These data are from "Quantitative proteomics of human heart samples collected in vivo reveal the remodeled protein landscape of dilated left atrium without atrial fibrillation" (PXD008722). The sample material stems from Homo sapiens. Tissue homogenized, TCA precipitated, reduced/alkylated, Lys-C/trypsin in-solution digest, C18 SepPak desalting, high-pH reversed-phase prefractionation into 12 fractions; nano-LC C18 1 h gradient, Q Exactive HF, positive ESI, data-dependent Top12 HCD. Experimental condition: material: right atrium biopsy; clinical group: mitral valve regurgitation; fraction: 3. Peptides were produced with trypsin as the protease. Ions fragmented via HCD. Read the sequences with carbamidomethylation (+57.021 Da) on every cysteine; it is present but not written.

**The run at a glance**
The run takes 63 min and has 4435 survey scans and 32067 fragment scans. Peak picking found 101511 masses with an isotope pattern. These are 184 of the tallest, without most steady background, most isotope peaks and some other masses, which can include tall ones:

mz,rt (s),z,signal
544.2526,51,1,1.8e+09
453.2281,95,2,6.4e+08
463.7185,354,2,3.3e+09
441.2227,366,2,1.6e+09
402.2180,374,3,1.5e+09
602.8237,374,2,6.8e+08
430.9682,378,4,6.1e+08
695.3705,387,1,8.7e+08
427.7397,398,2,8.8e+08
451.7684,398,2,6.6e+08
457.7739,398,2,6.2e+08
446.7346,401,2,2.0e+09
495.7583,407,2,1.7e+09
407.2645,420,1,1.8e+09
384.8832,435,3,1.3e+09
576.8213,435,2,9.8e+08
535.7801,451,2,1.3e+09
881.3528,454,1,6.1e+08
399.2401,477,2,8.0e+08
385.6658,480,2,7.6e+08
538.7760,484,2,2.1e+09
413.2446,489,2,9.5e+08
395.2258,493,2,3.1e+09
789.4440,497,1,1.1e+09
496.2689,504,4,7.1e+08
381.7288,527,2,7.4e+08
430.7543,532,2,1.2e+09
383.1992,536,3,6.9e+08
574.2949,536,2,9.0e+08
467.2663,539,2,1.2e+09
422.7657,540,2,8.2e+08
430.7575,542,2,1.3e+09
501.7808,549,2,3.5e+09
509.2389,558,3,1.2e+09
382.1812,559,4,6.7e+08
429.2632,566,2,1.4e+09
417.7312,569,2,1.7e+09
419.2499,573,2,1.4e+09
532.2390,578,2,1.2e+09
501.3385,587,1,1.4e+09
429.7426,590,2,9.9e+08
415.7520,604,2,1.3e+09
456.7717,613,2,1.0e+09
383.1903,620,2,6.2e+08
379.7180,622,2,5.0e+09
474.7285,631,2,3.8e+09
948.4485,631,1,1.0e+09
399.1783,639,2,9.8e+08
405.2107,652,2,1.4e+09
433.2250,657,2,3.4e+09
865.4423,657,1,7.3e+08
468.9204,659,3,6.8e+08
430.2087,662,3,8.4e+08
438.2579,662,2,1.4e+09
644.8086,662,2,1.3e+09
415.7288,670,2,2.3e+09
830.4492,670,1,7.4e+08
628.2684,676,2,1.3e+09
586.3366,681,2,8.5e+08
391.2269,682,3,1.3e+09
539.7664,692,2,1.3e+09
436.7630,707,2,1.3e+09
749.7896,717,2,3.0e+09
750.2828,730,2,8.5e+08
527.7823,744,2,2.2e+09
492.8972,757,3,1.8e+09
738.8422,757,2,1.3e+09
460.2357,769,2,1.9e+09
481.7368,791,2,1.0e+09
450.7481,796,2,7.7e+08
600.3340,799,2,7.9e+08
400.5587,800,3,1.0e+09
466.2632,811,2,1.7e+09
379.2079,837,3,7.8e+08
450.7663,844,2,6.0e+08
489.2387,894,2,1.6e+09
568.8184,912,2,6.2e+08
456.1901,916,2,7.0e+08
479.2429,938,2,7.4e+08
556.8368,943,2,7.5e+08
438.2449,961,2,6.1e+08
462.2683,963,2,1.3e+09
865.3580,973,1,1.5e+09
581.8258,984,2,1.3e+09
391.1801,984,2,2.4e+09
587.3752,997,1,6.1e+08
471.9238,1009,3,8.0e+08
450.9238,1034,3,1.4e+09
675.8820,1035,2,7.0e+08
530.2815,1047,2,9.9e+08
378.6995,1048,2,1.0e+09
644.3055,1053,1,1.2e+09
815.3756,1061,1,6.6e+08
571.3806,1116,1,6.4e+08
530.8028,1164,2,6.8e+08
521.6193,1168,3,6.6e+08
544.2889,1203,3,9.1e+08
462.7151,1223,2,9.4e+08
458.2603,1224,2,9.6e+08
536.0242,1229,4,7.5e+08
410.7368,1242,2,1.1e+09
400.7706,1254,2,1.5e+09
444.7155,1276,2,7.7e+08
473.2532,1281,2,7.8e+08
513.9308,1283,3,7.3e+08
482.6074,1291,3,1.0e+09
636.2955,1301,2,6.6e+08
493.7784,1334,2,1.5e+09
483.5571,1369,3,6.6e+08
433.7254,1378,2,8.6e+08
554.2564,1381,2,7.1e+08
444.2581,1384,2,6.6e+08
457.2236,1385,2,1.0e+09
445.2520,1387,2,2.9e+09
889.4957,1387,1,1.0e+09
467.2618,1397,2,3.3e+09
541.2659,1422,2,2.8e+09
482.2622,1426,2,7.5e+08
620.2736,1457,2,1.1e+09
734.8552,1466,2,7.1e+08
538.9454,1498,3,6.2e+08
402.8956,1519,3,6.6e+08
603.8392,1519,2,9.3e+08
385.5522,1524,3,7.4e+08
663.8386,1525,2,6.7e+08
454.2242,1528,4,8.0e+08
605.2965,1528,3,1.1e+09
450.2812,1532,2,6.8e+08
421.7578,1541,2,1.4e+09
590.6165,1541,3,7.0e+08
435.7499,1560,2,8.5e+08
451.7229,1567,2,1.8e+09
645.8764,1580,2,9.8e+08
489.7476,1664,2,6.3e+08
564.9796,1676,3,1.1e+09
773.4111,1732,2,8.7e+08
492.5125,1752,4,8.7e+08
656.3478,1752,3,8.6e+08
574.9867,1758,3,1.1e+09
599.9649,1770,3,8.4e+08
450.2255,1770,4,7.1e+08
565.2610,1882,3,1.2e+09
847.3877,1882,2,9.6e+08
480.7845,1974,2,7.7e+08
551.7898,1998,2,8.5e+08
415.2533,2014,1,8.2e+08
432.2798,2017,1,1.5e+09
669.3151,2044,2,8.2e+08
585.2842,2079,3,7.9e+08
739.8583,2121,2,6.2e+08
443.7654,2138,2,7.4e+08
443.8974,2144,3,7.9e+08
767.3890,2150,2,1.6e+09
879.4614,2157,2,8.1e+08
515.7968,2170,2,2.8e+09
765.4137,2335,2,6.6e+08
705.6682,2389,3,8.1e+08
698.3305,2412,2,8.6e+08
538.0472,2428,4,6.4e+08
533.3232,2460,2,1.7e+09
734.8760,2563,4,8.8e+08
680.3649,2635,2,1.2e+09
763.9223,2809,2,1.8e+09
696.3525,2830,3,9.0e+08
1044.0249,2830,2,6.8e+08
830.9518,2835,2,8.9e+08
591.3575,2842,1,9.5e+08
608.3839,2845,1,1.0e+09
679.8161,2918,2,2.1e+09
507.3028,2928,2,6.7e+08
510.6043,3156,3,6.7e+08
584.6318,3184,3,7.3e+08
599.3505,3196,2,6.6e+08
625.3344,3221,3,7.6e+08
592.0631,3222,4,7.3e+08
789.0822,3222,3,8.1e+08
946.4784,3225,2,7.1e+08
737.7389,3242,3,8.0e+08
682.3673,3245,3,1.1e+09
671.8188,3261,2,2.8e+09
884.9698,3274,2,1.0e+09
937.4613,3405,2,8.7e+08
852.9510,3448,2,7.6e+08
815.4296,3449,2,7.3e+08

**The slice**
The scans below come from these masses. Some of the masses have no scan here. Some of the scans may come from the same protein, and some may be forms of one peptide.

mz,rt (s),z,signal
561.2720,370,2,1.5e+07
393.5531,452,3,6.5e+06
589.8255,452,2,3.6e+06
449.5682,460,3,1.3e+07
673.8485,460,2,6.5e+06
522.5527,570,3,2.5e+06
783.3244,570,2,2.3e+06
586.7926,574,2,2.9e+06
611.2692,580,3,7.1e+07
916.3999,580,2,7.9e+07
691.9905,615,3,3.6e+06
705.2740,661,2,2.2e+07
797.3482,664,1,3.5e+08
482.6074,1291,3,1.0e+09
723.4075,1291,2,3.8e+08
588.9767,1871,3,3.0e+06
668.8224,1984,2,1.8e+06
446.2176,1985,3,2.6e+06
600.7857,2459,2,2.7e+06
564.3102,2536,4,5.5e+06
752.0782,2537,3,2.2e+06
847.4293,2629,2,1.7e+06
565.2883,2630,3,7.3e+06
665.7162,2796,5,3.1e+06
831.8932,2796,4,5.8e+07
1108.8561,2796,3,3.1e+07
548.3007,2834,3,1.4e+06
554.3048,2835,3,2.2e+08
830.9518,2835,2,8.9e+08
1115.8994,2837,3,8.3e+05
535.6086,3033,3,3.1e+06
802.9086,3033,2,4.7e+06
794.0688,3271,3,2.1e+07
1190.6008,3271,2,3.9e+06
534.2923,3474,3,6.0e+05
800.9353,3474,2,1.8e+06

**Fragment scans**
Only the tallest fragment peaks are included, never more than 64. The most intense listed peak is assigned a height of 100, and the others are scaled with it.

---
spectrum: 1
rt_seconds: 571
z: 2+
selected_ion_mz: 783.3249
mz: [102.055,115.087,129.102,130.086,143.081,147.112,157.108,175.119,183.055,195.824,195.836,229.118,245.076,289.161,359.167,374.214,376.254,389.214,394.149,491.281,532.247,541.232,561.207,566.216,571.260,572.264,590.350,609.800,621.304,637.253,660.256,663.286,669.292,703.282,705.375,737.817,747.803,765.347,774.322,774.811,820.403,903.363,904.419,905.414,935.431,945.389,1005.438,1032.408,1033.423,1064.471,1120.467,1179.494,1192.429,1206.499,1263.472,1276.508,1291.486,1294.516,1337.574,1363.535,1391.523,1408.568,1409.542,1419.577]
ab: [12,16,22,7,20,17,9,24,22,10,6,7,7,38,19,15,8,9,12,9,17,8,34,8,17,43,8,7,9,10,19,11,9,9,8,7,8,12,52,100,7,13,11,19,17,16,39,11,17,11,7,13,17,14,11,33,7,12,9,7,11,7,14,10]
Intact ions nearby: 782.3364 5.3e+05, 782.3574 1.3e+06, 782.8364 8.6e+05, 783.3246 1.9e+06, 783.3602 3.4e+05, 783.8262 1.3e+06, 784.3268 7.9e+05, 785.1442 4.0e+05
Fragment ions:
102.055: imm(E)
157.108: y1-H2O
175.119: y1
374.214: y3
561.207: b4
663.286: y5
774.322: b6
774.811: precursor-NH3 2+
903.363: b7
1005.438: y8
1120.467: y9
1192.429: b9
1263.472: b10
1363.535: a11
1391.523: b11
1409.542: y11
Peptide: RCEDVNECEAQR (prob. 98%)
Source protein: Fibulin-2 (FBLN2, P98095)

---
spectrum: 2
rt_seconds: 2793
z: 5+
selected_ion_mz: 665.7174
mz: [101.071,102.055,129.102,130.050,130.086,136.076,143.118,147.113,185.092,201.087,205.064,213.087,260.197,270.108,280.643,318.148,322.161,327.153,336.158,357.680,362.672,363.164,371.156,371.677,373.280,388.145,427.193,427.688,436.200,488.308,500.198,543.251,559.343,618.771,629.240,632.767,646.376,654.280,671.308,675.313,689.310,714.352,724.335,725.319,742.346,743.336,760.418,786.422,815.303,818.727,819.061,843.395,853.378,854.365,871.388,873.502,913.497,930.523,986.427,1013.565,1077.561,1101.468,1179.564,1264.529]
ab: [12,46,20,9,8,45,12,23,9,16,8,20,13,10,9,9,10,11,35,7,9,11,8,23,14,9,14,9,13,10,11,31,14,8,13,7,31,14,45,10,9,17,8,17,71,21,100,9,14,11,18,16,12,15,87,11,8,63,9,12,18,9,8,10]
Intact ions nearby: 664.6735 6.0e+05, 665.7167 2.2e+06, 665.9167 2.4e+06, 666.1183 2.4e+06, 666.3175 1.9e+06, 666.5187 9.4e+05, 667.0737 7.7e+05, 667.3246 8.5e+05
Fragment ions:
101.071: a1
102.055: imm(E)
129.102: y1-H2O
130.086: y1-NH3
136.076: imm(Y)
147.113: y1
185.092: PD-CO internal
201.087: AE internal
205.064: M[+15.9949]G internal
213.087: PD internal
260.197: y2
270.108: PDG internal
318.148: LM[+15.9949]G internal
327.153: b5-H2O 2+
336.158: b5 2+
362.672: b6-H2O 2+
363.164: b6-NH3 2+
371.156: PDGT internal
371.677: b6 2+
373.280: y3
388.145: NSAD internal
427.193: b7-H2O 2+
427.688: b7-NH3 2+
436.200: b7 2+
488.308: y4
500.198: PDGTE internal
543.251: b4
559.343: y5
629.240: PDGTEE internal
646.376: y6
654.280: b5-NH3
671.308: b5
714.352: a6
724.335: b6-H2O
725.319: b6-NH3
742.346: b6
760.418: y7
818.727: y23 3+
819.061: y23 3+ isotope
843.395: a7
853.378: b7-H2O
854.365: b7-NH3
871.388: b7
873.502: y8
913.497: y9-NH3
930.523: y9
986.427: b18 2+
1013.565: y10-CH4SO
1077.561: y10
Peptide: QREEQAEPDGTEEADKSAYLM[+15.9949]GLNSADLLK (prob. 99%)
Source protein: Myosin-7 (MYH7, P12883)

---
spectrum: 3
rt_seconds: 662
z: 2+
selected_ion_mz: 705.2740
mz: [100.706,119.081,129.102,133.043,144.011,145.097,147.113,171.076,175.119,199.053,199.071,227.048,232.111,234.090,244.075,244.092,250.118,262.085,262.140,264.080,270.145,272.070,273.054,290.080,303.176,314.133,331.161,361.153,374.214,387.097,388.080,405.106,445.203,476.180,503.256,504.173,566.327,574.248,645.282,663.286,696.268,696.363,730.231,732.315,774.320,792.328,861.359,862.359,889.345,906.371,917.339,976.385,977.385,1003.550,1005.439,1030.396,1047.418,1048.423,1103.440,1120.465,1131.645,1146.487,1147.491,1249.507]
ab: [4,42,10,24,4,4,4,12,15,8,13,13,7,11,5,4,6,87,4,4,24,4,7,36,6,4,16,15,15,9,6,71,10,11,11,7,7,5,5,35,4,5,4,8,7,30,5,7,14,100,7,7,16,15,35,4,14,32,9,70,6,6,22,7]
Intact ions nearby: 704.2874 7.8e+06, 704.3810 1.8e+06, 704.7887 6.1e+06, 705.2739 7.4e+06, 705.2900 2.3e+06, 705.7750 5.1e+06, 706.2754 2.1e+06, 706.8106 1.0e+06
Relative to scan 1, the neutral mass is about 156.10 Da lighter. Shared peaks include that scan's y1, y3, y5, y8 and y9. Moved by the same mass: scan 1's b4 to 405.106 (b3 here).
Fragment ions:
133.043: a1
175.119: y1
244.092: NE internal
262.085: a2
272.070: b2-H2O
290.080: b2
303.176: y2
374.214: y3
387.097: b3-H2O
405.106: b3
476.180: a4
503.256: y4
504.173: b4
645.282: y5-H2O
663.286: y5
696.268: precursor-H2O 2+
730.231: b6-NH3
774.320: y6-H2O
792.328: y6
889.345: y7-NH3
906.371: y7
1005.439: y8
1103.440: y9-NH3
1120.465: y9
1249.507: y10
Peptide: CEDVNECEAQR (prob. 99%)
Source protein: Fibulin-2 (FBLN2, P98095)

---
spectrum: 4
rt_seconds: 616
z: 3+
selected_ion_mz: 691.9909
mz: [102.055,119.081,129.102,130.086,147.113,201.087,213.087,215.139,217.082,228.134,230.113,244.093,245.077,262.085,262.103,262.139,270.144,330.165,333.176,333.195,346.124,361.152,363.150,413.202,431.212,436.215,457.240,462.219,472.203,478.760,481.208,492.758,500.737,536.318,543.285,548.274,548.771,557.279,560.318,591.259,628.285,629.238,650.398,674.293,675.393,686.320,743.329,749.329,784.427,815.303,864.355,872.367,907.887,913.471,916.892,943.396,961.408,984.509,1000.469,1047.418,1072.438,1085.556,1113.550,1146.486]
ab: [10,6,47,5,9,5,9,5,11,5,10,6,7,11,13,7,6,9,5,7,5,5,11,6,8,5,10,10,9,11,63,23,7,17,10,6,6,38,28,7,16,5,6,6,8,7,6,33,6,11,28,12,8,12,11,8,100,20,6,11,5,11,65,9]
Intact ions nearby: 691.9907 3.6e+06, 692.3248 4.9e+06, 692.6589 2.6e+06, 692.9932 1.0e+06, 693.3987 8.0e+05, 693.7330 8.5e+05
Fragment ions:
102.055: imm(E)
129.102: y1-H2O
130.086: y1-NH3
147.113: y1
201.087: Q[+0.9840]A internal
213.087: PD internal
262.139: y2
333.176: y3
457.240: b7 2+
462.219: y4
472.203: y9-H2O 2+
481.208: y9 2+
492.758: b8 2+
548.274: b9-H2O 2+
548.771: b9-NH3 2+
557.279: b9 2+
591.259: y5
629.238: PDGTEE internal
674.293: y6-H2O
686.320: precursor-NH3 3+
749.329: y7
784.427: b6
864.355: y8
907.887: y16-H2O 2+
913.471: b7
916.892: y16 2+
943.396: y9-H2O
961.408: y9
984.509: b8
1072.438: y10-H2O
1085.556: a9
1113.550: b9
Peptide: LKQREEQ[+0.9840]AEPDGTEEADK (prob. 90%); or LKQ[+0.9840]REEQAEPDGTEEADK (prob. 5%)
Source protein: Myosin-7 (MYH7, P12883)

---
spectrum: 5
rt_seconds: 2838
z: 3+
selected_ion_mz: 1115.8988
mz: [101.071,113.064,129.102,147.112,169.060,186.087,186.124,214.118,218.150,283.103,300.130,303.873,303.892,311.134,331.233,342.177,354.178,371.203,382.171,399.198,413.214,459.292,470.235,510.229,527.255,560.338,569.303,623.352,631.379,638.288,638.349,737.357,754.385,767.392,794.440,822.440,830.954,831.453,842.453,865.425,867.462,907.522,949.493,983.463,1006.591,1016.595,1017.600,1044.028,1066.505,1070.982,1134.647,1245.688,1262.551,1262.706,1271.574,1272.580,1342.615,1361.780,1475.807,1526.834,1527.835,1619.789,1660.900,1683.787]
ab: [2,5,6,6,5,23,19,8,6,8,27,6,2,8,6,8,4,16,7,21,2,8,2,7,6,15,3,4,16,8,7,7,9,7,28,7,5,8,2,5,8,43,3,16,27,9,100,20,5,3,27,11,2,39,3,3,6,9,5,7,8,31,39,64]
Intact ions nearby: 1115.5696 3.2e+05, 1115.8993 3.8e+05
Fragment ions:
101.071: imm(Q)
169.060: b2-NH3
186.087: b2
283.103: b3-NH3
300.130: b3
371.203: a4
382.171: b4-NH3
399.198: b4
510.229: b5-NH3
527.255: b5
638.288: b6-NH3
737.357: b7-NH3
754.385: b7
867.462: b8
1044.028: y17 2+
Peptide: GQNVQQVIYATGALAKAVYERMFN[+0.9840]WMVTR (prob. 90%)
Source protein: Myosin-7 (MYH7, P12883)

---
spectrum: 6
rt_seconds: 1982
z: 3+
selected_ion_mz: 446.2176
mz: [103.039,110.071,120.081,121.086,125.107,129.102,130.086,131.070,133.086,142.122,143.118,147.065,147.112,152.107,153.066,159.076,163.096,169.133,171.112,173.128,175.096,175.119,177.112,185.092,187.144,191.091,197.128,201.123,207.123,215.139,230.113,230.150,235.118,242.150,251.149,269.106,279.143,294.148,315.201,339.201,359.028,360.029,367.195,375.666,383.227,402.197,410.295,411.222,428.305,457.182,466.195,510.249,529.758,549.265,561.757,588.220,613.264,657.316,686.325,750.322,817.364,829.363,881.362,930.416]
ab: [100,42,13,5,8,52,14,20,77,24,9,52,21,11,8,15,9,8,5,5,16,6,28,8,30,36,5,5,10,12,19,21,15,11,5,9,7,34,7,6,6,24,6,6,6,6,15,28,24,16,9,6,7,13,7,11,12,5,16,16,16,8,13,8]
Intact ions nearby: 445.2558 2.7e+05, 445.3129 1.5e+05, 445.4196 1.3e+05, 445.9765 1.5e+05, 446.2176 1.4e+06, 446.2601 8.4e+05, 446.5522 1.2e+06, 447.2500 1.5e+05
Fragment ions:
110.071: imm(H)
120.081: imm(F)
129.102: y1-H2O
130.086: y1-NH3
147.112: y1
187.144: a2
197.128: b2-H2O
215.139: b2
230.113: TGA internal
230.150: y2-CH4SO
242.150: GAI internal
294.148: y2
375.666: y6 2+
402.197: y4-CH4SO
457.182: HFGN[+0.9840] internal
466.195: y4
529.758: y10-CH4SO 2+
549.265: y5-CH4SO
561.757: y10 2+
613.264: y5
686.325: y6-CH4SO
750.322: y6
817.364: y7-CH4SO
881.362: y7
Peptide: LTGAIMHFGN[+0.9840]M[+15.9949]K (prob. 98%)
Source protein: Myosin-7 (MYH7, P12883) (or a close relative)

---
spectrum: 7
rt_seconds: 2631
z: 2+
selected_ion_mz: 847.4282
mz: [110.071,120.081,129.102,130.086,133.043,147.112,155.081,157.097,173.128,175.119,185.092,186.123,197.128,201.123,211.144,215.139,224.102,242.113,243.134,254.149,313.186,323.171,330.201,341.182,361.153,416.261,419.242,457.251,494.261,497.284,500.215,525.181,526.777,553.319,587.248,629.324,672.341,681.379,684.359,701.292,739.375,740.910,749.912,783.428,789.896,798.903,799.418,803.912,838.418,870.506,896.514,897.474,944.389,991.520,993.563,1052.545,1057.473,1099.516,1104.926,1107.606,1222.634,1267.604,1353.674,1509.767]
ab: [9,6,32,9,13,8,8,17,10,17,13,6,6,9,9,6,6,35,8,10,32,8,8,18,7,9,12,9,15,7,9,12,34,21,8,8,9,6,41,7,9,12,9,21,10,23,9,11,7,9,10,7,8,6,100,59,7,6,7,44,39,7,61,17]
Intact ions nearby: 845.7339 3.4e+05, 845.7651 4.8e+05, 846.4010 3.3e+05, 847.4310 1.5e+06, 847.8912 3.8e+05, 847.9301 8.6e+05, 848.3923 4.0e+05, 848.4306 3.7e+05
Fragment ions:
110.071: imm(H)
155.081: PG internal
157.097: a2
175.119: y1
185.092: b2
211.144: PL internal
224.102: b3-H2O
242.113: b3
254.149: PGV internal
313.186: a4
323.171: b4-H2O
341.182: b4
416.261: y3
497.284: y8 2+
500.215: PGVMD internal
553.319: y4
587.248: b6
684.359: y5
701.292: b7
783.428: y6
803.912: y14 2+
838.418: precursor-H2O 2+
896.514: y7
993.563: y8
1107.606: y9
1222.634: y10
1353.674: y11
1509.767: y13
Peptide: SPGVMDNPLVMHQLR (prob. 99%)
Source protein: Myosin-7 (MYH7, P12883)

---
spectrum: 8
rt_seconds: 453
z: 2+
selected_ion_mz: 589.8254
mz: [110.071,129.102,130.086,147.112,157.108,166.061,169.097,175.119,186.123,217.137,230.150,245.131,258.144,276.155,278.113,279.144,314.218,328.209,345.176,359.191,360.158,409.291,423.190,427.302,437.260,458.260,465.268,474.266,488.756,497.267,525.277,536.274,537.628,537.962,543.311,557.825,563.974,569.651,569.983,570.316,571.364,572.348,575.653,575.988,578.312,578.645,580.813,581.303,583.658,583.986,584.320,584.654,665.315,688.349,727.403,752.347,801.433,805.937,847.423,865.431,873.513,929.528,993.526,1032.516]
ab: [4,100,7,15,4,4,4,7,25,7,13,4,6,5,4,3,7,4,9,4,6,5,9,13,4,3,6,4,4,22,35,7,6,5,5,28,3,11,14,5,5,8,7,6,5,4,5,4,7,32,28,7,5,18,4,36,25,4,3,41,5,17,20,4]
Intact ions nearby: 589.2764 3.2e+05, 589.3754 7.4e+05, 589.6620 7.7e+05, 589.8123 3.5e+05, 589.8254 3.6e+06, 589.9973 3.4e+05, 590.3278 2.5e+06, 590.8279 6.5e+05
Fragment ions:
129.102: y1-H2O
130.086: y1-NH3
147.112: y1
169.097: b2-NH3
186.123: b2
258.144: y2-H2O
276.155: y2
314.218: b3
359.191: y3-CH4SO
409.291: b4-H2O
423.190: y3
427.302: b4
458.260: KLSE internal
465.268: y8-CH4SO 2+
488.756: y8-NH3 2+
497.267: y8 2+
536.274: y4
557.825: precursor-CH4SO 2+
665.315: y5
688.349: y6-CH4SO
752.347: y6
801.433: y7-CH4SO
847.423: y7-H2O
865.431: y7
929.528: y8-CH4SO
993.526: y8
Peptide: GKKLSEIM[+15.9949]EK (prob. 99%)
Source protein: Adenylate kinase isoenzyme 1 (AK1, P00568)

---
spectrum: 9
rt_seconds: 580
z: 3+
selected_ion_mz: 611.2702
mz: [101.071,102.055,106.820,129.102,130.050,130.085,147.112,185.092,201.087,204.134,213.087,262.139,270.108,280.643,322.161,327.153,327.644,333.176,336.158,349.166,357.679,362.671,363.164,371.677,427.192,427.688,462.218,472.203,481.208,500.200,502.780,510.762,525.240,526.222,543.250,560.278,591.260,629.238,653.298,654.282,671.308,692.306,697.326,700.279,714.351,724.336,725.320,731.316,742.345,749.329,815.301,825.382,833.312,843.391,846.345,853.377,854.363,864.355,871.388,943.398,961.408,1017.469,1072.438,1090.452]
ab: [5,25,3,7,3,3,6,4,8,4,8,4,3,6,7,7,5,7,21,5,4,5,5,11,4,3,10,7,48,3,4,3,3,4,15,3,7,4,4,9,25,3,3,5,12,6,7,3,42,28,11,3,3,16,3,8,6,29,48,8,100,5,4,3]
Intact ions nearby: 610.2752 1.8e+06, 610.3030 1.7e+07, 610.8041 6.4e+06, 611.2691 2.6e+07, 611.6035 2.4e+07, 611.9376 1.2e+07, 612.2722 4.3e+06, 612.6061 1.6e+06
Compared with scan 4, this peptide measures about 242.16 Da lighter. The peaks in common include that scan's y2, y3, y4, y5, y7, y8, y9 and y9 2+. Moved by the same mass, divided by the ion's charge: that scan's b7 to 671.308 (b5 here), b7 2+ to 336.158 (b5 2+ here), b8 to 742.345 (b6 here), b8 2+ to 371.677 (b6 2+ here), b9 to 871.388 (b7 here).
Fragment ions:
101.071: a1
102.055: imm(E)
129.102: y1-H2O
130.085: y1-NH3
147.112: y1
185.092: PD-CO internal
201.087: AE internal
213.087: PD internal
262.139: y2
270.108: PDG internal
327.153: b5-H2O 2+
327.644: b5-NH3 2+
333.176: y3
336.158: b5 2+
362.671: b6-H2O 2+
363.164: b6-NH3 2+
371.677: b6 2+
427.192: b7-H2O 2+
427.688: b7-NH3 2+
462.218: y4
472.203: y9-H2O 2+
481.208: y9 2+
500.200: PDGTE internal
525.240: b4-H2O
526.222: b4-NH3
543.250: b4
591.260: y5
629.238: PDGTEE internal
653.298: b5-H2O
654.282: b5-NH3
671.308: b5
692.306: y6
714.351: a6
724.336: b6-H2O
725.320: b6-NH3
731.316: y7-H2O
742.345: b6
749.329: y7
843.391: a7
846.345: y8-H2O
853.377: b7-H2O
854.363: b7-NH3
864.355: y8
871.388: b7
943.398: y9-H2O
961.408: y9
1072.438: y10-H2O
1090.452: y10
Peptide: QREEQAEPDGTEEADK (prob. 99%)
Source protein: Myosin-7 (MYH7, P12883)

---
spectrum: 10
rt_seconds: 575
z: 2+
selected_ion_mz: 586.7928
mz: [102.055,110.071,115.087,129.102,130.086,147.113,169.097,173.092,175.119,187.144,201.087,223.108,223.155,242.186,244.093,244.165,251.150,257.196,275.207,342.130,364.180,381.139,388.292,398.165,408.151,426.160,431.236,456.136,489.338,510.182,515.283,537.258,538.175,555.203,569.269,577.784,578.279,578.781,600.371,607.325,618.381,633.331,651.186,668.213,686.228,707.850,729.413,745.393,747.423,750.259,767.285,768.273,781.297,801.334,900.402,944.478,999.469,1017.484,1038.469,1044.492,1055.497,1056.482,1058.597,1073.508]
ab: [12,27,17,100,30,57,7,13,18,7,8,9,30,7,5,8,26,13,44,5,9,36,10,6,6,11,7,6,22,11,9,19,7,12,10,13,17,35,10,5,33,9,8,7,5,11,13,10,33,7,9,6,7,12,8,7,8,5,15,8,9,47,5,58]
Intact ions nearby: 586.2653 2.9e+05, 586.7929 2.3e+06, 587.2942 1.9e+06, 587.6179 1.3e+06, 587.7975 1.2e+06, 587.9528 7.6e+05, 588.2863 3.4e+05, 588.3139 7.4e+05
Fragment ions:
102.055: imm(E)
129.102: y1-H2O
130.086: y1-NH3
147.113: y1
169.097: a2
242.186: IK internal
244.093: NE internal
257.196: y2-H2O
275.207: y2
388.292: y3
398.165: a4
408.151: b4-H2O
426.160: b4
431.236: y7 2+
456.136: D[-18.0106]DNE internal
489.338: y4
537.258: y9 2+
538.175: b5-NH3
555.203: b5
577.784: precursor-H2O 2+
578.279: precursor-NH3 2+
600.371: y5-H2O
618.381: y5
729.413: y6-H2O
747.423: y6
767.285: b7-H2O
768.273: b7-NH3
1055.497: y9-H2O
1056.482: y9-NH3
1073.508: y9
Peptide: VD[-18.0106]DNEETIKK (prob. 45%); or VDD[-18.0106]NEETIKK (prob. 45%)
Source protein: Adenylate kinase isoenzyme 1 (AK1, P00568)

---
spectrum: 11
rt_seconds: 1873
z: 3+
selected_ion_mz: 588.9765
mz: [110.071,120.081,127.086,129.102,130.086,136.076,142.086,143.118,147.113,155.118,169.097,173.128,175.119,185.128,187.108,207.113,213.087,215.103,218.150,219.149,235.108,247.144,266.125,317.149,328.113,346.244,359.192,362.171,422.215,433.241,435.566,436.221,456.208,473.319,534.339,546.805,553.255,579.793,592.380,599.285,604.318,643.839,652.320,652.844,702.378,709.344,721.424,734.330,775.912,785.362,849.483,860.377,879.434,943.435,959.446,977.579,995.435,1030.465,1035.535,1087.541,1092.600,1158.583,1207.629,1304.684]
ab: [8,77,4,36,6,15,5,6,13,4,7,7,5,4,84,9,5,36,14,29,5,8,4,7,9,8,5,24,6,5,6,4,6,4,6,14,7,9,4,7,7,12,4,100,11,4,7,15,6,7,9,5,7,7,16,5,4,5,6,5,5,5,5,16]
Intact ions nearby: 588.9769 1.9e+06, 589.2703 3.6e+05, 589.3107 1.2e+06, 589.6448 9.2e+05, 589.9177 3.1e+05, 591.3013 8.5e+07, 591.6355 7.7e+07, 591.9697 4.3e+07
Fragment ions:
120.081: imm(F)
129.102: y1-H2O
130.086: y1-NH3
147.113: y1
187.108: a2
213.087: PD internal
215.103: b2
218.150: y2
219.149: VF-CO internal
247.144: VF internal
328.113: PDD internal
346.244: y3
362.171: b3
456.208: PDDK internal
546.805: y9 2+
592.380: y5
604.318: y10 2+
643.839: y11-H2O 2+
652.844: y11 2+
702.378: y12 2+
721.424: y6
775.912: y13 2+
849.483: y7
977.579: y8
1092.600: y9
1207.629: y10
1304.684: y11
Peptide: DVFVPDDKQEFVKAK (prob. 99%)
Source protein: Myosin-7 (MYH7, P12883)

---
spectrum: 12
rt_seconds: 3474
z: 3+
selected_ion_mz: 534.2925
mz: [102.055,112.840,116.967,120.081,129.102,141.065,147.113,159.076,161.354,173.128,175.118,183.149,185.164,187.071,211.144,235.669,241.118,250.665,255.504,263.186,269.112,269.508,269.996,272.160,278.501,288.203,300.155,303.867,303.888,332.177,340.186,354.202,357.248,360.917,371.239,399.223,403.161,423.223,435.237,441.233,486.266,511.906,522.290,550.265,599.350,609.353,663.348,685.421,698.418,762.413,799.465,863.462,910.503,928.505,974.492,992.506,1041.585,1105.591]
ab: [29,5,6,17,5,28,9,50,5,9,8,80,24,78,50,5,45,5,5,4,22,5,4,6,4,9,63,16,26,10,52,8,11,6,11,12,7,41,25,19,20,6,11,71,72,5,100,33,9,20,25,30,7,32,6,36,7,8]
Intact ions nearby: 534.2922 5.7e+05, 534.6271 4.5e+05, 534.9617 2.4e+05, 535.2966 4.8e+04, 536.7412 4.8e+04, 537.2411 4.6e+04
Fragment ions:
102.055: imm(E)
159.076: a2
175.118: y1
183.149: PL-CO internal
187.071: b2
211.144: PL internal
272.160: a3
288.203: y2
300.155: b3
332.177: y5 2+
340.186: PLE internal
371.239: y3-CH4SO
399.223: b4
435.237: y3
441.233: PLET internal
486.266: y4-CH4SO
550.265: y4
599.350: y5-CH4SO
609.353: b6
663.348: y5
698.418: y6-CH4SO
762.413: y6
799.465: y7-CH4SO
863.462: y7
928.505: y8-CH4SO
974.492: y8-H2O
992.506: y8
1041.585: y9-CH4SO
1105.591: y9
Peptide: GQ[+0.9840]LVPLETVLDM[+15.9949]LR (prob. 98%)
Source protein: Adenylate kinase isoenzyme 1 (AK1, P00568)

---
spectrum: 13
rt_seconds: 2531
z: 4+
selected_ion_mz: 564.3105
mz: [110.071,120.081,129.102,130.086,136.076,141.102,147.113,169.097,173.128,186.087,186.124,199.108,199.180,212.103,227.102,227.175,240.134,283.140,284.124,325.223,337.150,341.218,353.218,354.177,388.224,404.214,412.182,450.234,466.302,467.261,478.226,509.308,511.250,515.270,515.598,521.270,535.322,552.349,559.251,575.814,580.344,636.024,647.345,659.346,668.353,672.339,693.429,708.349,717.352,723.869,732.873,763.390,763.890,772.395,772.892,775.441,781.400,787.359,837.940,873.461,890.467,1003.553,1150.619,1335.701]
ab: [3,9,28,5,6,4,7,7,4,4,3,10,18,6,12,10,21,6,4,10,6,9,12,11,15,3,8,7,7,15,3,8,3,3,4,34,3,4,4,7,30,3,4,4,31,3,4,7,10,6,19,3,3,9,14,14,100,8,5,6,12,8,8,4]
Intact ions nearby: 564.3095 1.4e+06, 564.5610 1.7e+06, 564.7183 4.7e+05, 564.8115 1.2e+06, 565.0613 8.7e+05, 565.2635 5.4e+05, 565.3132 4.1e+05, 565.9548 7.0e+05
Fragment ions:
120.081: imm(F)
129.102: y1-H2O
130.086: y1-NH3
141.102: PA-CO internal
147.113: y1
169.097: PA internal
186.087: GQ internal
186.124: KG internal
199.108: PE-CO internal
199.180: a2
212.103: NP internal
227.102: PE internal
227.175: b2
240.134: PAA internal
283.140: NPA internal
284.124: PEG internal
341.218: b3
353.218: PAAI internal
354.177: NPAA internal
388.224: y7 2+
404.214: y4
412.182: PEGQ internal
509.308: b5
521.270: y14 3+
552.349: a6
559.251: PEGQF internal
575.814: y10 2+
580.344: b6
659.346: y12-H2O 2+
668.353: y12 2+
693.429: b7
723.869: y13-H2O 2+
732.873: y13 2+
772.395: y14-H2O 2+
772.892: y14-NH3 2+
775.441: y7
781.400: y14 2+
837.940: y15 2+
873.461: y16 2+
890.467: y8
1003.553: y9
1150.619: y10
1335.701: y12
Peptide: ILNPAAIPEGQFIDSRKGAEK (prob. 99%)
Source protein: Myosin-7 (MYH7, P12883)

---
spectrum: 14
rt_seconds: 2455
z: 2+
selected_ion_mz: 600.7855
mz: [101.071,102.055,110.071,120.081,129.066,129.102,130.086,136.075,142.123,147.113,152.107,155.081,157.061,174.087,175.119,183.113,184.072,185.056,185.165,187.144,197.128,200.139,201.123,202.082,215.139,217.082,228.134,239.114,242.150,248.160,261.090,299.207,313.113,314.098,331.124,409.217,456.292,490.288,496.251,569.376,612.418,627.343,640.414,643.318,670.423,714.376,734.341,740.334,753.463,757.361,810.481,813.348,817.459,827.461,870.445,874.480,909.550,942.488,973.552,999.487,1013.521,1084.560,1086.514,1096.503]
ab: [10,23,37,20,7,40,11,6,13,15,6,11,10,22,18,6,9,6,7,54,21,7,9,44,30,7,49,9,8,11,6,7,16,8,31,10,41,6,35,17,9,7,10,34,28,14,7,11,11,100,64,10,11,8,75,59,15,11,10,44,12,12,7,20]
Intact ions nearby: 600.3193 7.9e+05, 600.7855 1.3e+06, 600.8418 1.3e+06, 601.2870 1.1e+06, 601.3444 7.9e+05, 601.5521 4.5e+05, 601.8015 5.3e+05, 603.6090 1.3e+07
Fragment ions:
102.055: imm(E)
120.081: imm(F)
174.087: a2
175.119: y1
184.072: b2-H2O
185.056: b2-NH3
202.082: b2
313.113: b3-H2O
314.098: b3-NH3
331.124: b3
409.217: y3
496.251: y4
643.318: y5
740.334: y6-NH3
757.361: y6
870.445: y7
999.487: y8
1086.514: y9
Peptide: NSEINFSFSR (prob. 99%)
Source protein: Protein phosphatase Mn(2+)-dependent 1K (PPM1K, Q8N3J5)

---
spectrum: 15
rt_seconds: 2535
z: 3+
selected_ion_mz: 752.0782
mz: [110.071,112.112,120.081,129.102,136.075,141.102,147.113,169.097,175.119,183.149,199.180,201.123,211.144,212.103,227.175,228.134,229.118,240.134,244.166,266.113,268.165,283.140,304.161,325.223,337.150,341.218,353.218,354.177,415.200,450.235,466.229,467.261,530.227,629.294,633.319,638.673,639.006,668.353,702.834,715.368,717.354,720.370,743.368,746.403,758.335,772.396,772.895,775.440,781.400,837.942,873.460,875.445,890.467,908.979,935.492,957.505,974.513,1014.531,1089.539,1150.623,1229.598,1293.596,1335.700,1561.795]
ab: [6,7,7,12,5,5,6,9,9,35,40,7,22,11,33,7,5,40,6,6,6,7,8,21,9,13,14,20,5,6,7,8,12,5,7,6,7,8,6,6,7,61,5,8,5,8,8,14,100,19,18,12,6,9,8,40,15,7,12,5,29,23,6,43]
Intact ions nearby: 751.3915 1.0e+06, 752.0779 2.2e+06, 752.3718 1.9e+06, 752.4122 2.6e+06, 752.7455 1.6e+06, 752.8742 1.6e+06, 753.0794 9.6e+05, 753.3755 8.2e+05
Same neutral mass as scan 13, in a different charge state and at about the same time. Shared peaks include scan 13's y7, y8, y10, y12, y12 2+, y14 2+, y15 2+ and y16 2+.
Fragment ions:
120.081: imm(F)
129.102: y1-H2O
141.102: PA-CO internal
147.113: y1
169.097: PA internal
183.149: IP-CO internal
199.180: a2
201.123: ID-CO internal
211.144: IP internal
212.103: NP internal
227.175: b2
228.134: LN internal
229.118: ID internal
240.134: PAA internal
283.140: NPA internal
341.218: b3
353.218: PAAI internal
354.177: NPAA internal
638.673: y18 3+
639.006: y18 3+ isotope
668.353: y12 2+
746.403: precursor-NH3 3+
772.396: y14-H2O 2+
772.895: y14-NH3 2+
775.440: y7
781.400: y14 2+
837.942: y15 2+
873.460: y16 2+
890.467: y8
908.979: y17 2+
957.505: y18 2+
1014.531: y19 2+
1150.623: y10
1335.700: y12
1561.795: y14
Peptide: ILNPAAIPEGQFIDSRKGAEK (prob. 99%)
Source protein: Myosin-7 (MYH7, P12883)

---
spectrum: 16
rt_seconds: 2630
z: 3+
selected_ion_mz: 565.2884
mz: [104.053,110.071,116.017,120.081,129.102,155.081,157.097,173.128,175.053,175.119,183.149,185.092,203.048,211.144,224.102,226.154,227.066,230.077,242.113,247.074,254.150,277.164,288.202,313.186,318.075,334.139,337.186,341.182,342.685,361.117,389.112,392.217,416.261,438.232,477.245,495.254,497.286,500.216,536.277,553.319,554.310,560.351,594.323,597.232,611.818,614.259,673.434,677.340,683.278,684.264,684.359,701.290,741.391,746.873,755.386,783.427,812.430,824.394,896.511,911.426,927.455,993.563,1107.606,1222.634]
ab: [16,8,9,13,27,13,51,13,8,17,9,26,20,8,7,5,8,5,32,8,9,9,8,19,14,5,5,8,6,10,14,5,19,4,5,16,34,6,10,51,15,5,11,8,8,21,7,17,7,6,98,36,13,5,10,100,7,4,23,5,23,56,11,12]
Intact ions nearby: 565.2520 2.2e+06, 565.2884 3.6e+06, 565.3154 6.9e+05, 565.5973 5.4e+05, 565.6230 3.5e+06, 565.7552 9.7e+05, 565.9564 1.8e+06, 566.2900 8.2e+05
The same neutral mass as scan 7, in a different charge state and at about the same time. The peaks in common include scan 7's y4, y5, y6, y7, y8, y8 2+, y9 and y10.
Fragment ions:
104.053: imm(M)
110.071: imm(H)
155.081: PG internal
157.097: a2
175.119: y1
183.149: PL-CO internal
185.092: b2
211.144: PL internal
224.102: b3-H2O
230.077: DN internal
242.113: b3
247.074: MD internal
254.150: PGV internal
277.164: y4 2+
288.202: y2
313.186: a4
341.182: b4
342.685: y5 2+
361.117: MDN internal
392.217: y6 2+
416.261: y3
497.286: y8 2+
500.216: PGVMD internal
536.277: y14 3+
553.319: y4
554.310: y9 2+
611.818: y10 2+
614.259: PGVMDN internal
677.340: y11 2+
683.278: b7-H2O
684.264: b7-NH3
684.359: y5
701.290: b7
746.873: y13-NH3 2+
755.386: y13 2+
783.427: y6
896.511: y7
911.426: b9
993.563: y8
1107.606: y9
1222.634: y10
Peptide: SPGVMDNPLVMHQLR (prob. 99%)
Source protein: Myosin-7 (MYH7, P12883)

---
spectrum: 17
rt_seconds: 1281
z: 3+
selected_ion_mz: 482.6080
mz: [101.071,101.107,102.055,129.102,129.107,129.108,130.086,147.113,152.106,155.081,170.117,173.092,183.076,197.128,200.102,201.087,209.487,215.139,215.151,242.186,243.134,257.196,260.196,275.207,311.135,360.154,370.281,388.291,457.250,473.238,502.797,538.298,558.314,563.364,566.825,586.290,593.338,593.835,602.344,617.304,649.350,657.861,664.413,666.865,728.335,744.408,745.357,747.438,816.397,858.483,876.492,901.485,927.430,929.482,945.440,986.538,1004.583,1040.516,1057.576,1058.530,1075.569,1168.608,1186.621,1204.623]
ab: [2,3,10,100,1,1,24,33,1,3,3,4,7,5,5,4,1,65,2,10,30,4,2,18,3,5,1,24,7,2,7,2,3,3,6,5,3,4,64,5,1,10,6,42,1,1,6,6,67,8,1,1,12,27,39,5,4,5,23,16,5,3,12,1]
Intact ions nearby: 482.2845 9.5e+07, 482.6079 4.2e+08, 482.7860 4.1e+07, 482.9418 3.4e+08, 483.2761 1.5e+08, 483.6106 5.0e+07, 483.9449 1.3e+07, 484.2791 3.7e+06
Fragment ions:
101.071: imm(Q)
101.107: imm(K)
102.055: imm(E)
129.102: y1-H2O
130.086: y1-NH3
147.113: y1
173.092: EA-CO internal
183.076: EA-H2O internal
200.102: AQ internal
201.087: EA internal
215.139: a2
242.186: LK internal
243.134: b2
257.196: y2-H2O
275.207: y2
360.154: PFD internal
370.281: y3-H2O
388.291: y3
457.250: AQTR internal
473.238: PFDL internal
502.797: y8 2+
558.314: y9-NH3 2+
566.825: y9 2+
593.338: y10-H2O 2+
593.835: y10-NH3 2+
602.344: y10 2+
657.861: y11-H2O 2+
666.865: y11 2+
747.438: y6
1004.583: y8
1040.516: b9-H2O
1058.530: b9
Peptide: LEAQTRPFDLKK (prob. 99%)
Source protein: Myosin-7 (MYH7, P12883)

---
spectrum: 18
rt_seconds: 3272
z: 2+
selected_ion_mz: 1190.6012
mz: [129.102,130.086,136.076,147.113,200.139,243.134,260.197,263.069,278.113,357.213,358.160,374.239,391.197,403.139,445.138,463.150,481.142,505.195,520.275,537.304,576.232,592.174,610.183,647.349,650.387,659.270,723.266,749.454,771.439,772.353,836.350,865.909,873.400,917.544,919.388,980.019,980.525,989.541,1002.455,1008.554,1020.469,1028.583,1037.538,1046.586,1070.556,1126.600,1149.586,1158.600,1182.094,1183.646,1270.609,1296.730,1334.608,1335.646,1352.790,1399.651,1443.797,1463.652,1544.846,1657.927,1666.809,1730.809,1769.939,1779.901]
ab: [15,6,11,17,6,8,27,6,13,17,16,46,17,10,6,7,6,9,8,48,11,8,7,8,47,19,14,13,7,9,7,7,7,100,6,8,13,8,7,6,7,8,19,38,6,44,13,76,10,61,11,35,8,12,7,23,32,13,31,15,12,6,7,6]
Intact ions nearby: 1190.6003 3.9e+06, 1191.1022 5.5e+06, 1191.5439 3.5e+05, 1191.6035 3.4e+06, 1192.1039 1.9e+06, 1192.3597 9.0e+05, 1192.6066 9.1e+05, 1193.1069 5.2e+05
Fragment ions:
129.102: y1-H2O
130.086: y1-NH3
136.076: imm(Y)
147.113: y1
243.134: b2
260.197: y2
263.069: DM[+15.9949] internal
278.113: YN internal
357.213: y3-NH3
358.160: b3
374.239: y3
391.197: LYN internal
463.150: EDM[+15.9949]A internal
481.142: DM[+15.9949]AM[+15.9949] internal
505.195: b4
520.275: y4-NH3
537.304: y4
576.232: b5
650.387: y5
659.270: b6-CH4SO
723.266: b6
749.454: y6
772.353: b7-CH4SO
836.350: b7
865.909: b15 2+
873.400: b8-CH4SO
917.544: y8
919.388: b8-H2O
1020.469: b9-CH4SO
1028.583: y9-H2O
1046.586: y9
1158.600: precursor-CH4SO 2+
1182.094: precursor-NH3 2+
1183.646: y10
1270.609: b11-CH4SO
1296.730: y11
1334.608: b11
1399.651: b12-CH4SO
1443.797: y12
1463.652: b12
1544.846: y13
1657.927: y14
1666.809: b15-CH4SO
1730.809: b15
1779.901: b16-CH4SO
Peptide: IEDM[+15.9949]AM[+15.9949]LTFLHEPAVLYNLK (prob. 99%)
Source protein: Myosin-7 (MYH7, P12883)

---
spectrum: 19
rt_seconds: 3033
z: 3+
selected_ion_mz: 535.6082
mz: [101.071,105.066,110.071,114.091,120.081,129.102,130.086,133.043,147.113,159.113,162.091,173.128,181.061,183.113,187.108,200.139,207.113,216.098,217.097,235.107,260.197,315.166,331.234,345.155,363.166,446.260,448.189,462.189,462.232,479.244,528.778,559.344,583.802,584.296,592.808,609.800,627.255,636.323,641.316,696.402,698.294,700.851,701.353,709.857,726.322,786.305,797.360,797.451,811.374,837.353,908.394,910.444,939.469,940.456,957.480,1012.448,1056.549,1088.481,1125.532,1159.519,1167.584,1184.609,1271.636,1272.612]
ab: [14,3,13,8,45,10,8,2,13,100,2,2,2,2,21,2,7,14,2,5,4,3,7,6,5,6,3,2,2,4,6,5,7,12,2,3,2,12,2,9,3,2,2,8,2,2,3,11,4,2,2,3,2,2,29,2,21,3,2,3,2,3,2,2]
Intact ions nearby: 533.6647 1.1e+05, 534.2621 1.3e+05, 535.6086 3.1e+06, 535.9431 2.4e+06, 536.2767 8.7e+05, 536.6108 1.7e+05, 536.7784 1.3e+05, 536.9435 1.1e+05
Fragment ions:
101.071: imm(Q)
110.071: imm(H)
120.081: imm(F)
129.102: y1-H2O
130.086: y1-NH3
133.043: imm(C(cam))
147.113: y1
159.113: a2
187.108: b2
207.113: FS-CO internal
216.098: SQ internal
217.097: FS-H2O internal
235.107: FS internal
260.197: y2
315.166: SQV internal
331.234: y3
345.155: FSQ-H2O internal
363.166: FSQ internal
446.260: y4
462.232: VFSQ internal
479.244: y8 2+
528.778: y9 2+
559.344: y5
583.802: y10-H2O 2+
584.296: y10-NH3 2+
592.808: y10 2+
636.323: y11 2+
696.402: y6
700.851: y12-H2O 2+
701.353: y12-H2O 2+ isotope
709.857: y12 2+
797.451: y7
939.469: y8-H2O
940.456: y8-NH3
957.480: y8
1056.549: y9
1167.584: y10-NH3
1184.609: y10
1271.636: y11
Peptide: SVFSQVCTHLDALK (prob. 99%)
Source protein: Adenylate kinase isoenzyme 1 (AK1, P00568)

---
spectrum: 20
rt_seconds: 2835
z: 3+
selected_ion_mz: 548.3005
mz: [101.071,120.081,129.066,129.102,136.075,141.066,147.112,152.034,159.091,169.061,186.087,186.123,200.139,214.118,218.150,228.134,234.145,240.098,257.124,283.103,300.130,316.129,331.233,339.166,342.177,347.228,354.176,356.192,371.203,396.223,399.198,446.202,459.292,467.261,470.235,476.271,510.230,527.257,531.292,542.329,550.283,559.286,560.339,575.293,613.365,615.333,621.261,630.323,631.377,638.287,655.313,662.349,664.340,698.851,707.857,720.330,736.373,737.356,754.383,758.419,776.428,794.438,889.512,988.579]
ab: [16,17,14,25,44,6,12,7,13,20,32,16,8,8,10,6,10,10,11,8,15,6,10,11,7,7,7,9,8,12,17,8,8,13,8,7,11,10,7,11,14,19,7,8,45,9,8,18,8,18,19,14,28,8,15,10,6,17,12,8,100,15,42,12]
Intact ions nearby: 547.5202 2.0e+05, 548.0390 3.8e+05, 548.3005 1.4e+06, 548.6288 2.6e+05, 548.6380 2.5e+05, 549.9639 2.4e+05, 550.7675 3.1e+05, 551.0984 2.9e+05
Fragment ions: nothing assigned
Peptide: unidentified

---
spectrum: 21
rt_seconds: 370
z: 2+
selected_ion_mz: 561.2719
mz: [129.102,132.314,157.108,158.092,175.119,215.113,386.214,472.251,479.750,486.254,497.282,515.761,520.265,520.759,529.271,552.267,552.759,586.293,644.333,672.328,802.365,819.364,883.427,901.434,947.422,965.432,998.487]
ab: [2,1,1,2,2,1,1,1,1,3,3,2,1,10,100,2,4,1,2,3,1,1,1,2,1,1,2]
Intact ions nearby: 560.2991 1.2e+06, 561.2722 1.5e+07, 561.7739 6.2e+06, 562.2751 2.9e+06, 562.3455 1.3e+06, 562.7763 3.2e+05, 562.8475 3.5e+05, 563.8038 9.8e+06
Fragment ions:
157.108: y1-H2O
158.092: y1-NH3
175.119: y1
215.113: y2-NH3
386.214: y4-CH4SO
472.251: b4
529.271: precursor-CH4SO 2+
552.267: precursor-H2O 2+
552.759: precursor-NH3 2+
586.293: y6-CH4SO
644.333: a6
672.328: b6
802.365: y8-CH4SO
819.364: b7
883.427: b9-CH4SO
901.434: y9-CH4SO
947.422: b9
965.432: y9
Peptide: RVSEAEM[+15.9949]AGR (prob. 90%)
Source protein: Fibulin-2 (FBLN2, P98095)

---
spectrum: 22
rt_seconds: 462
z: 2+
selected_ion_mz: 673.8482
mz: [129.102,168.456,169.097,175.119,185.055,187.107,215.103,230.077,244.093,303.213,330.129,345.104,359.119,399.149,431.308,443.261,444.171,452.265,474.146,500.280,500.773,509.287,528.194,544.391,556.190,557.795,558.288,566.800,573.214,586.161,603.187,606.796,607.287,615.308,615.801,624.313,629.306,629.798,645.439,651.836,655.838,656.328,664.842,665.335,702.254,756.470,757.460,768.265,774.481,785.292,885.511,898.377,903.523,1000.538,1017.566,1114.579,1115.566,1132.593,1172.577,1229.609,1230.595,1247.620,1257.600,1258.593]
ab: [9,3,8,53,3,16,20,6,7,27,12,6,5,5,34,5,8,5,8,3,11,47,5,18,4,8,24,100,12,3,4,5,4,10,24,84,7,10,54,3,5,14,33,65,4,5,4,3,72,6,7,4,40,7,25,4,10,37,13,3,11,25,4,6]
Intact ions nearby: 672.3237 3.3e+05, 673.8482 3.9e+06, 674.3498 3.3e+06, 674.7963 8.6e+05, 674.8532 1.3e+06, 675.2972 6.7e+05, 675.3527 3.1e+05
Fragment ions:
175.119: y1
187.107: a2
215.103: b2
230.077: DN internal
244.093: NE internal
303.213: y2
330.129: b3
345.104: DDN internal
359.119: DNE internal
431.308: y3
443.261: y7-H2O 2+
444.171: b4
452.265: y7 2+
474.146: DDNE internal
500.280: y8-H2O 2+
500.773: y8-NH3 2+
509.287: y8 2+
544.391: y4
556.190: b5-NH3
557.795: y9-H2O 2+
558.288: y9-NH3 2+
566.800: y9 2+
573.214: b5
615.308: y10-H2O 2+
615.801: y10-NH3 2+
624.313: y10 2+
645.439: y5
664.842: precursor-H2O 2+
665.335: precursor-NH3 2+
702.254: b6
756.470: y6-H2O
757.460: y6-NH3
774.481: y6
785.292: b7-H2O
885.511: y7-H2O
898.377: b8-H2O
903.523: y7
1000.538: y8-NH3
1017.566: y8
1114.579: y9-H2O
1115.566: y9-NH3
1132.593: y9
1172.577: b10
1229.609: y10-H2O
1230.595: y10-NH3
1247.620: y10
Peptide: VDDNEETIKKR (prob. 99%)
Source protein: Adenylate kinase isoenzyme 1 (AK1, P00568)

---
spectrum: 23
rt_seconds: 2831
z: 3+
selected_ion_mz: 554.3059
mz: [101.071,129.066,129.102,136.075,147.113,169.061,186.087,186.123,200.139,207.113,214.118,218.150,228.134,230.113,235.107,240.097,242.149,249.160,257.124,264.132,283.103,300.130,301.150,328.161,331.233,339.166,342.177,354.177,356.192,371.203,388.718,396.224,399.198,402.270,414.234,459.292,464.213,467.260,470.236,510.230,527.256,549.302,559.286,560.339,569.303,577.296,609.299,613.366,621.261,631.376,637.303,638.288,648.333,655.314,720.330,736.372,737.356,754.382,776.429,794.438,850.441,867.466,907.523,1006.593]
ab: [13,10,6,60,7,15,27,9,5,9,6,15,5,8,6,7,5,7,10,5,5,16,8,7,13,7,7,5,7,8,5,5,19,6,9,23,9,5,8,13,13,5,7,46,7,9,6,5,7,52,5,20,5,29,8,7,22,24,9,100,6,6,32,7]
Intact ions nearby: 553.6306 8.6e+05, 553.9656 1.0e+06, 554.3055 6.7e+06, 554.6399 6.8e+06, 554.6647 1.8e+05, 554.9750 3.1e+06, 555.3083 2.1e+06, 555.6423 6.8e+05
Relative to scan 5, the neutral mass is about 1684.78 Da lighter. Recurring here: scan 5's b2, b3, b4, b5, b7 and b8.
Fragment ions:
101.071: imm(Q)
129.066: GA internal
129.102: y1-H2O
136.075: imm(Y)
147.113: y1
169.061: b2-NH3
186.087: b2
186.123: NV-CO internal
200.139: y2-H2O
207.113: YA-CO internal
214.118: NV internal
218.150: y2
228.134: VQ internal
230.113: ATG internal
235.107: YA internal
242.149: GAL internal
257.124: QQ internal
283.103: b3-NH3
300.130: b3
301.150: ATGA internal
331.233: y3
342.177: QNV internal
356.192: VQQ internal
371.203: a4
388.718: y8-H2O 2+
399.198: b4
402.270: y4
459.292: y5
470.236: QNVQ internal
510.230: b5-NH3
527.256: b5
560.339: y6
613.366: y7-H2O
631.376: y7
637.303: b6-H2O
638.288: b6-NH3
655.314: b6
736.372: b7-H2O
737.356: b7-NH3
754.382: b7
776.429: y8-H2O
794.438: y8
850.441: b8-NH3
867.466: b8
907.523: y9
1006.593: y10
Peptide: GQNVQQVIYATGALAK (prob. 99%)
Source protein: Myosin-7 (MYH7, P12883)

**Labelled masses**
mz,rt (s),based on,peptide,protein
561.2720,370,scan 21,RVSEAEM[+15.9949]AGR,FBLN2
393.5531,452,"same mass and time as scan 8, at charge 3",GKKLSEIM[+15.9949]EK,AK1
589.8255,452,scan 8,GKKLSEIM[+15.9949]EK,AK1
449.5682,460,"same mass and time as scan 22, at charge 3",VDDNEETIKKR,AK1
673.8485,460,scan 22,VDDNEETIKKR,AK1
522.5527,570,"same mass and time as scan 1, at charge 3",RCEDVNECEAQR,FBLN2
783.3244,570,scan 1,RCEDVNECEAQR,FBLN2
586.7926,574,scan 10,VD[-18.0106]DNEETIKK (site uncertain),AK1
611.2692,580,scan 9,QREEQAEPDGTEEADK,MYH7
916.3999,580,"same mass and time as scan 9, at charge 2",QREEQAEPDGTEEADK,MYH7
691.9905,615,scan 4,LKQREEQ[+0.9840]AEPDGTEEADK (site uncertain),MYH7
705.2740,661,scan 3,CEDVNECEAQR,FBLN2
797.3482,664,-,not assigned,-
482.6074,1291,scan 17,LEAQTRPFDLKK,MYH7
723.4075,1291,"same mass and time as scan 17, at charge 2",LEAQTRPFDLKK,MYH7
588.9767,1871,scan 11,DVFVPDDKQEFVKAK,MYH7
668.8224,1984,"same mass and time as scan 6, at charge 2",LTGAIMHFGN[+0.9840]M[+15.9949]K,MYH7 (or a close relative)
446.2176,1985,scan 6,LTGAIMHFGN[+0.9840]M[+15.9949]K,MYH7 (or a close relative)
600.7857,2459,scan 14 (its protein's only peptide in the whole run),NSEINFSFSR,PPM1K (rests on one peptide)
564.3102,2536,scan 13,ILNPAAIPEGQFIDSRKGAEK,MYH7
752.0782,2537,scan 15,ILNPAAIPEGQFIDSRKGAEK,MYH7
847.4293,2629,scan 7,SPGVMDNPLVMHQLR,MYH7
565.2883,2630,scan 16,SPGVMDNPLVMHQLR,MYH7
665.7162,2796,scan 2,QREEQAEPDGTEEADKSAYLM[+15.9949]GLNSADLLK,MYH7
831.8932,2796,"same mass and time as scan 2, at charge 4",QREEQAEPDGTEEADKSAYLM[+15.9949]GLNSADLLK,MYH7
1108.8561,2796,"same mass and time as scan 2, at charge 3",QREEQAEPDGTEEADKSAYLM[+15.9949]GLNSADLLK,MYH7
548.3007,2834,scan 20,not assigned,-
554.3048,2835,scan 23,GQNVQQVIYATGALAK,MYH7
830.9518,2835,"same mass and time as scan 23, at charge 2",GQNVQQVIYATGALAK,MYH7
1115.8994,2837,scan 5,GQNVQQVIYATGALAKAVYERMFN[+0.9840]WMVTR,MYH7
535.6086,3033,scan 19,SVFSQVCTHLDALK,AK1
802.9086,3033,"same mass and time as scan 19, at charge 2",SVFSQVCTHLDALK,AK1
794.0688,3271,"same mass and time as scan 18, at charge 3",IEDM[+15.9949]AM[+15.9949]LTFLHEPAVLYNLK,MYH7
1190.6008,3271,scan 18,IEDM[+15.9949]AM[+15.9949]LTFLHEPAVLYNLK,MYH7
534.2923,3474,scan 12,GQ[+0.9840]LVPLETVLDM[+15.9949]LR,AK1
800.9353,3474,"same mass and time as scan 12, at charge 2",GQ[+0.9840]LVPLETVLDM[+15.9949]LR,AK1

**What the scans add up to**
- Scans 1, 3 and 21: 3 peptides of Fibulin-2 (FBLN2, P98095). These scans cover residues 576-585 and 940-951 of its 1184 residues.
- Scans 2, 4, 5, 6, 7, 9, 11, 13, 15, 16, 17, 18 and 23: 11 peptides of Myosin-7 (MYH7, P12883). These scans cover residues 24-50, 87-106, 352-363, 366-397, 414-442, 680-694 and 724-744 of its 1935 residues. 1 of the peptides could also come from a close relative.
- Scans 8, 10, 12, 19 and 22: 5 peptides of Adenylate kinase isoenzyme 1 (AK1, P00568). These scans cover residues 54-77, 139-149 and 181-194 of its 194 residues.